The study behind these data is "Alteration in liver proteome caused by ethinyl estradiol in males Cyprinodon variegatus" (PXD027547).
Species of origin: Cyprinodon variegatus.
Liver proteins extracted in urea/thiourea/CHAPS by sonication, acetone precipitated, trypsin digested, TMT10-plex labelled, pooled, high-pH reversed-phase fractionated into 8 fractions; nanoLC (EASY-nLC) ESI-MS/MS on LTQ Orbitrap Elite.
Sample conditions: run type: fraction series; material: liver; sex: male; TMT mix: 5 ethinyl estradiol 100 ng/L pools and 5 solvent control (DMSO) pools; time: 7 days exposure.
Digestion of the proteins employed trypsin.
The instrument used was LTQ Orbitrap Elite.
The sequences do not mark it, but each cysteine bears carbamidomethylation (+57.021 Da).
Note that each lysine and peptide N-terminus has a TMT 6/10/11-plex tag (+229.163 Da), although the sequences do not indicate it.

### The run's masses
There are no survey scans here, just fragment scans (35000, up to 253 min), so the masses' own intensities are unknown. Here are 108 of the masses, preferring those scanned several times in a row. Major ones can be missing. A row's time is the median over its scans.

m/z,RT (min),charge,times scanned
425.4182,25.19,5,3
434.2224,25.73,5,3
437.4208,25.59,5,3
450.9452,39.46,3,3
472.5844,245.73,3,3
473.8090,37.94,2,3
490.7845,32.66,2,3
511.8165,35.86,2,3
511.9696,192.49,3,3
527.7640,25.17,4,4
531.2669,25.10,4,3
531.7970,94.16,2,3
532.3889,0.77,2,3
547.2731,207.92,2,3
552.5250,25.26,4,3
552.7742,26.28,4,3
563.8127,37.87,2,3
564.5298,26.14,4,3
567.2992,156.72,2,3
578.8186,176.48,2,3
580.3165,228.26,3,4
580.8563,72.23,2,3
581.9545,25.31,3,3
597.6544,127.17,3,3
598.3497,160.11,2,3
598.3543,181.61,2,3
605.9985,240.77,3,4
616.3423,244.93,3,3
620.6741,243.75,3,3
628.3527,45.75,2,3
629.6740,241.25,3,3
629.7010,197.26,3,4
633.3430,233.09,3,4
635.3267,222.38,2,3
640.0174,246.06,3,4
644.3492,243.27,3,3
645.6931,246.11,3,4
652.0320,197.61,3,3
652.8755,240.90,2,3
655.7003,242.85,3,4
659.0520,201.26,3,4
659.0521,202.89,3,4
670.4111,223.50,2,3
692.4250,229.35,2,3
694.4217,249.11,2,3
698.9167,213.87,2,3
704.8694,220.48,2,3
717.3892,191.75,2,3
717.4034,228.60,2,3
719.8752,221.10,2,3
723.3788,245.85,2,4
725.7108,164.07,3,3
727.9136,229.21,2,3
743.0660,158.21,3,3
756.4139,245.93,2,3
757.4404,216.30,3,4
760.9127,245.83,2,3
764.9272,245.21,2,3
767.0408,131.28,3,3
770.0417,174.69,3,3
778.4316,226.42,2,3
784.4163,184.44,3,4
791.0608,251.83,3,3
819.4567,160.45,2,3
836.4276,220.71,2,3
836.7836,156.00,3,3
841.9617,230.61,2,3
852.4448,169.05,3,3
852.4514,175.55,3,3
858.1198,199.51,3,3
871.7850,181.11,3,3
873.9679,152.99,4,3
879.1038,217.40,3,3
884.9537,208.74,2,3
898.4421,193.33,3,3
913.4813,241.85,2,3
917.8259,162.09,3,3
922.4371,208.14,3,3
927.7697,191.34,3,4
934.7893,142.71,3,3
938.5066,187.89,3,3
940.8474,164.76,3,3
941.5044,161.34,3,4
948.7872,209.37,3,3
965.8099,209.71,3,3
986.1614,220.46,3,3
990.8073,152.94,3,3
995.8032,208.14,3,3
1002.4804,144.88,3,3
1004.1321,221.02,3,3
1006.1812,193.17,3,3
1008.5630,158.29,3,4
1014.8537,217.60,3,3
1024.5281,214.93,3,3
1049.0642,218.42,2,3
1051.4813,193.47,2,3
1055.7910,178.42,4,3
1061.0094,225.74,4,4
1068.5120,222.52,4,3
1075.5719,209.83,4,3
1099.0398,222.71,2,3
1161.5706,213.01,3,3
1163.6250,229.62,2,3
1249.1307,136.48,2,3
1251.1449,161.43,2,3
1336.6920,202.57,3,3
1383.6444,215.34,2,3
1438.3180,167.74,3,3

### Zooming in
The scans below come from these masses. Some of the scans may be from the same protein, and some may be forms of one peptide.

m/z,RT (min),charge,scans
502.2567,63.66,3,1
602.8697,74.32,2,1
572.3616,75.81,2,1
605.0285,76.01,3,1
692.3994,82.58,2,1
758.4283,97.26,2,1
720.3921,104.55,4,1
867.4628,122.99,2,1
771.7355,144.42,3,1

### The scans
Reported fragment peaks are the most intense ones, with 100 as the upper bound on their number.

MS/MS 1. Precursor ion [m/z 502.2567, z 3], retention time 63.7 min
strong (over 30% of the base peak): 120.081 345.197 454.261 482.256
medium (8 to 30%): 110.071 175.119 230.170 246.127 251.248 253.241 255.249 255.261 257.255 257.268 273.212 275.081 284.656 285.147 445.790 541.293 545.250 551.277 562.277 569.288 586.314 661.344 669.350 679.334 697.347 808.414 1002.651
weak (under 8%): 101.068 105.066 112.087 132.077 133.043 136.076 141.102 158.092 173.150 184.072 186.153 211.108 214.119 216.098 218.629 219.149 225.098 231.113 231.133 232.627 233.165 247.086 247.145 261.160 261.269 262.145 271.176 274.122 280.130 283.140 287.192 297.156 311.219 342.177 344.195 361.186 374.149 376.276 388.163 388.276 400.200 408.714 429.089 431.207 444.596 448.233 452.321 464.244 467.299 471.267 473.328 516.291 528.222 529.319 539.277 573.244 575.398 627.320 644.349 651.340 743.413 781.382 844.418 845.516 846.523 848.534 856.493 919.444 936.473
Top hit: DHSQFVNCIR, confident
From: WD repeat domain 1 (A0A3Q2DVI0)
Marked peaks: imm(H) at 110.071, imm(R-NH3) at 112.087, imm(F) at 120.081, imm(C(cam)) at 133.043, y1-NH3 at 158.092, y1 at 175.119, VN internal at 214.119, SQ internal at 216.098, FV-CO internal at 219.149, HS internal at 225.098, intact tag at 230.170, b2-H2O^2+ at 232.627, CI-CO internal at 246.127, NC-CO internal at 247.086, FV internal at 247.145, y2-NH3 at 271.176, CI internal at 274.122, NC internal at 275.081, b3^2+ at 285.147, b1 at 345.197, FVN internal at 361.186, VNC internal at 374.149, NCI internal at 388.163, y3-NH3 at 431.207, y3 at 448.233, a2 at 454.261, b2-H2O at 464.244, b2 at 482.256, a3 at 541.293, y4-NH3 at 545.250, b3-H2O at 551.277, y4 at 562.277, b3 at 569.288, y5 at 661.344, a4 at 669.350, b4-H2O at 679.334, b4 at 697.347, y6 at 808.414, b5 at 844.418, y7-NH3 at 919.444, y7 at 936.473

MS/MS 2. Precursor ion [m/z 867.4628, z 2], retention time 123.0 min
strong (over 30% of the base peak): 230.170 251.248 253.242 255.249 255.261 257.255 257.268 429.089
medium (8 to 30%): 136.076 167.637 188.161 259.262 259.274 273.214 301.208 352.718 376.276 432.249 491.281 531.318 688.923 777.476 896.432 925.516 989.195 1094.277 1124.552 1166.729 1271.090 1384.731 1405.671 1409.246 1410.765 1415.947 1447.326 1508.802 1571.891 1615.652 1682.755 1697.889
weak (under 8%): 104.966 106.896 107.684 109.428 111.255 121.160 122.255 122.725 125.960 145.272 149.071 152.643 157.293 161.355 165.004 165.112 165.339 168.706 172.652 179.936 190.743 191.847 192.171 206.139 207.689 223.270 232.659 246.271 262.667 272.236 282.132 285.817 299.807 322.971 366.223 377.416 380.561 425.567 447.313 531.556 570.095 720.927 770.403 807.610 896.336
Top hit: no reliable match

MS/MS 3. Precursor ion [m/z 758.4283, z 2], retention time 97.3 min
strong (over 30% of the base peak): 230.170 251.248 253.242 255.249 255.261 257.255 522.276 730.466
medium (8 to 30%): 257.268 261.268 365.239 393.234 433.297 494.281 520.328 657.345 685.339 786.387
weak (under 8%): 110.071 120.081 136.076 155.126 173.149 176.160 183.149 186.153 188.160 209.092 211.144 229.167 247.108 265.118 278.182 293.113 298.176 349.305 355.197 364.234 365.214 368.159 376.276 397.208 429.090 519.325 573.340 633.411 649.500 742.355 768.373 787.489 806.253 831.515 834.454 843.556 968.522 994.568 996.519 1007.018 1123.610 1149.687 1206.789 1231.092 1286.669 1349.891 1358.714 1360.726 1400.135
Top hit: YEYTPISGK, confident
From: WD repeat domain 1 (A0A3Q2DVI0)
Marked peaks: imm(Y) at 136.076, intact tag at 230.170, PIS internal at 298.176, PISG internal at 355.197, a1 at 365.239, y1 at 376.276, b1 at 393.234, y2 at 433.297, a2 at 494.281, y3 at 520.328, b2 at 522.276, y4 at 633.411, a3 at 657.345, b3 at 685.339, y5 at 730.466, b4-H2O at 768.373, b4 at 786.387, y6 at 831.515, a6 at 968.522, y7 at 994.568, b6 at 996.519, y8 at 1123.610

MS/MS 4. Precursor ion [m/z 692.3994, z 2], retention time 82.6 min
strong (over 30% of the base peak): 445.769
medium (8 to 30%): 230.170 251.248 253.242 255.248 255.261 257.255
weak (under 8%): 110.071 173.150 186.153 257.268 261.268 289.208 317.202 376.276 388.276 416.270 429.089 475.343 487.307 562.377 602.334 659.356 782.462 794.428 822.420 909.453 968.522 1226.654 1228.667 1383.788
Top hit: SVADGYSVK, fairly confident
From: WD repeat domain 1 (A0A3Q2DVI0)
Marked peaks: intact tag at 230.170, a1 at 289.208, b1 at 317.202, y1 at 376.276, a2 at 388.276, b2 at 416.270, y2 at 475.343, b3 at 487.307, y3 at 562.377, b4 at 602.334, b5 at 659.356, y5 at 782.462, a6 at 794.428, b6 at 822.420, b7 at 909.453, y7 at 968.522, precursor at 1383.788

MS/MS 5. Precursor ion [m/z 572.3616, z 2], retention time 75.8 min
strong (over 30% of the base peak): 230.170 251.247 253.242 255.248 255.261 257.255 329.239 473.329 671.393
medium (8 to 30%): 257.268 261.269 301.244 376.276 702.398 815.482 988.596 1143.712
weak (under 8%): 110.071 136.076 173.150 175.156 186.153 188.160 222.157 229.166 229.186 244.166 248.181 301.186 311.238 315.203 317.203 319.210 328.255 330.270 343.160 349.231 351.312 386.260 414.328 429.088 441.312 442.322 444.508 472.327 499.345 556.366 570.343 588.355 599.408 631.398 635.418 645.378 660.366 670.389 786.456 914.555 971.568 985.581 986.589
Top hit: VIGGDPK, confident
From: WD repeat domain 1 (A0A3Q2DVI0)
Marked peaks: intact tag at 230.170, a1 at 301.244, b1 at 329.239, IGGD internal at 343.160, y1 at 376.276, a2 at 414.328, b2 at 442.322, y2 at 473.329, b3 at 499.345, b4 at 556.366, y3-H2O at 570.343, y3 at 588.355, y4 at 645.378, b5 at 671.393, y5 at 702.398, y6 at 815.482, precursor at 1143.712

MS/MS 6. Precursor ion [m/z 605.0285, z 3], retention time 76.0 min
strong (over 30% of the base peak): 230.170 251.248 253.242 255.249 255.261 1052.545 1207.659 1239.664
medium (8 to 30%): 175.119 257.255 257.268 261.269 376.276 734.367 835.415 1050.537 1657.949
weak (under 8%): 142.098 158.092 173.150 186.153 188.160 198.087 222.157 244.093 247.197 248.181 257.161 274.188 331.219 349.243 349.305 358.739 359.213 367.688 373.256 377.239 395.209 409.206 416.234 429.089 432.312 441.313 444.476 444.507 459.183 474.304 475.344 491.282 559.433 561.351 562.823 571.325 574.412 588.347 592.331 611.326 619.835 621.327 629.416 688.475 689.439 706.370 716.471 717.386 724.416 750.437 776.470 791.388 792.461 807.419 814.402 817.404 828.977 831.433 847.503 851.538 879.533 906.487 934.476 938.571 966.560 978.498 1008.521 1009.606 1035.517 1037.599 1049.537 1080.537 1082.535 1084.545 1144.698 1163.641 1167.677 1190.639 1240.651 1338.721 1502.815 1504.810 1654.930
Top hit: KEYSASDVVK, fairly confident
From: WD repeat domain 1 (A0A3Q2DVI0)
Marked peaks: intact tag at 230.170, b2^2+ at 358.739, y1 at 376.276, y2 at 475.344, a1 at 559.433, b6^2+ at 562.823, y3 at 574.412, b7-H2O^2+ at 611.326, a2 at 688.475, y4 at 689.439, b2 at 716.471, y5 at 776.470, y6 at 847.503, a3 at 851.538, b3 at 879.533, a4 at 938.571, b4 at 966.560, a5 at 1009.606, b5 at 1037.599, b7 at 1239.664, b8 at 1338.721
Looks chimeric with: FNENTVVR (2+, m/z 604.34): y1 at 175.119, y2 at 274.188, y3 at 373.256, y4 at 474.304, b2 at 491.282, y5 at 588.347, y6 at 717.386, b4 at 734.367, y7 at 831.433, b5 at 835.415, b6 at 934.476

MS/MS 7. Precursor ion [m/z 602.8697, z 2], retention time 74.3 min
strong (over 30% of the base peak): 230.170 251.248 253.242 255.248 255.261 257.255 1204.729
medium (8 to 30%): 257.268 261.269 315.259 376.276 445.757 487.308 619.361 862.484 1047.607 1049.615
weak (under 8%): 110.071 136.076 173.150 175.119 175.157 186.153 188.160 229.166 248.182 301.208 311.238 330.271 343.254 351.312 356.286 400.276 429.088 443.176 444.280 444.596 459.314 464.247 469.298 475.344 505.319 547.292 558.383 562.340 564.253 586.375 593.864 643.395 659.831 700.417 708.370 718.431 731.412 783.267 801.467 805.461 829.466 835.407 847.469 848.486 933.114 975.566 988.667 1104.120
Top hit: IGSVGGEK, fairly confident
From: WD repeat domain 1 (A0A3Q2DVI0)
Marked peaks: intact tag at 230.170, a1 at 315.259, b1 at 343.254, y1 at 376.276, b2 at 400.276, a3 at 459.314, b3-H2O at 469.298, b3 at 487.308, y2 at 505.319, a4 at 558.383, y3 at 562.340, b4 at 586.375, precursor-H2O^2+ at 593.864, y4 at 619.361, b5 at 643.395, b6 at 700.417, y5 at 718.431, a7 at 801.467, y6 at 805.461, b7 at 829.466, y7 at 862.484, precursor at 1204.729

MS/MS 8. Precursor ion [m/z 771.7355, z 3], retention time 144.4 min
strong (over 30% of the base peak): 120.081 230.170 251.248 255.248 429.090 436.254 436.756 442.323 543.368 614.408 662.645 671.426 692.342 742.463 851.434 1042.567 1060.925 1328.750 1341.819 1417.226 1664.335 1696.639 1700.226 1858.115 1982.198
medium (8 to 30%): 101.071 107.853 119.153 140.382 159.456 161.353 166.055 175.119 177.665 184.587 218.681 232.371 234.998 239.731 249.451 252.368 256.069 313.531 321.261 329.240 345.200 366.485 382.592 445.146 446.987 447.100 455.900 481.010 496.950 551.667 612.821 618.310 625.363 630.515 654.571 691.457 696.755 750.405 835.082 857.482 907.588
Top hit: LVTAGADGQIFIYDGTTGER, fairly confident
From: WD repeat domain 1 (A0A3Q2DVI0)
Marked peaks: imm(Q) at 101.071, imm(F) at 120.081, y1 at 175.119, intact tag at 230.170, b2 at 442.323, b3 at 543.368, b4 at 614.408, b5 at 671.426, b6 at 742.463, b7 at 857.482, b9 at 1042.567

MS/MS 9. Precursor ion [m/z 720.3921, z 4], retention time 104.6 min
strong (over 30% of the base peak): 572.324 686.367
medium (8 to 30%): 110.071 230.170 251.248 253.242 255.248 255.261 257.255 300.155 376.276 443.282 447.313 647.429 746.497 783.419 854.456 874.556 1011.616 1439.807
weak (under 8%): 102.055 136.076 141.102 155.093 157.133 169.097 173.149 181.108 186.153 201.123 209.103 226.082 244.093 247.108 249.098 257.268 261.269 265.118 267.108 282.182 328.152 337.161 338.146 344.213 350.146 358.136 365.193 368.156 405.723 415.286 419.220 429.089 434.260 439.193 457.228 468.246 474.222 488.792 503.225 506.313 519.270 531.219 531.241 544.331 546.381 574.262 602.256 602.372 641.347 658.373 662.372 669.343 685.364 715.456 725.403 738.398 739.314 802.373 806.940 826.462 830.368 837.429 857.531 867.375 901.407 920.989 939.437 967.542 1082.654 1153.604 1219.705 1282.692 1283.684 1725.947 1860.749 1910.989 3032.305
Top hit: NVENPAIADIYTEHAHQVTVAK, confident
From: WD repeat domain 1 (A0A3Q2DVI0)
Marked peaks: imm(E) at 102.055, imm(H) at 110.071, imm(Y) at 136.076, PA-CO internal at 141.102, PA internal at 169.097, HA-CO internal at 181.108, VT internal at 201.123, HA internal at 209.103, EN-H2O internal at 226.082, intact tag at 230.170, EN internal at 244.093, YT-H2O internal at 247.108, EH-H2O internal at 249.098, YT internal at 265.118, EH internal at 267.108, PAI internal at 282.182, IAD internal at 300.155, AHQ internal at 337.161, EHA internal at 338.146, b1 at 344.213, TEH-H2O internal at 350.146, HQV internal at 365.193, TEH internal at 368.156, y1 at 376.276, a2 at 415.286, TEHA internal at 439.193, b2 at 443.282, y2 at 447.313, PAIAD internal at 468.246, HAHQ internal at 474.222, y7^2+ at 506.313, YTEH internal at 531.219, a3 at 544.331, y3 at 546.381, b3 at 572.324, y4 at 647.429, a4 at 658.373, b4-NH3 at 669.343, b4 at 686.367, y11^2+ at 725.403, y5 at 746.497, b5 at 783.419, y12^2+ at 806.940, a6 at 826.462, b6-NH3 at 837.429, b6 at 854.456, y6-NH3 at 857.531, y6 at 874.556, y14^2+ at 920.989, b7 at 967.542, y7 at 1011.616, y8 at 1082.654, b9 at 1153.604, y9 at 1219.705, y13 at 1725.947

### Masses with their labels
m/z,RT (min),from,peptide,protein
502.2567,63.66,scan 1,DHSQFVNCIR,WD repeat domain 1 (A0A3Q2DVI0)
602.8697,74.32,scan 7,IGSVGGEK,WD repeat domain 1 (A0A3Q2DVI0)
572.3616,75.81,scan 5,VIGGDPK,WD repeat domain 1 (A0A3Q2DVI0)
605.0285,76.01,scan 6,KEYSASDVVK,WD repeat domain 1 (A0A3Q2DVI0)
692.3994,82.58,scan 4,SVADGYSVK,WD repeat domain 1 (A0A3Q2DVI0)
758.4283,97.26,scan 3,YEYTPISGK,WD repeat domain 1 (A0A3Q2DVI0)
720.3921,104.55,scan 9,NVENPAIADIYTEHAHQVTVAK,WD repeat domain 1 (A0A3Q2DVI0)
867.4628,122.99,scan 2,unknown,-
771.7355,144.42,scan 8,LVTAGADGQIFIYDGTTGER,WD repeat domain 1 (A0A3Q2DVI0)

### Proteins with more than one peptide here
- Scans 1, 3, 4, 5, 6, 7, 8 and 9: 8 peptides of WD repeat domain 1 (A0A3Q2DVI0). These scans cover residues 22-28, 44-65, 96-104, 187-196, 204-231, 396-405 and 516-524 of its 605 residues.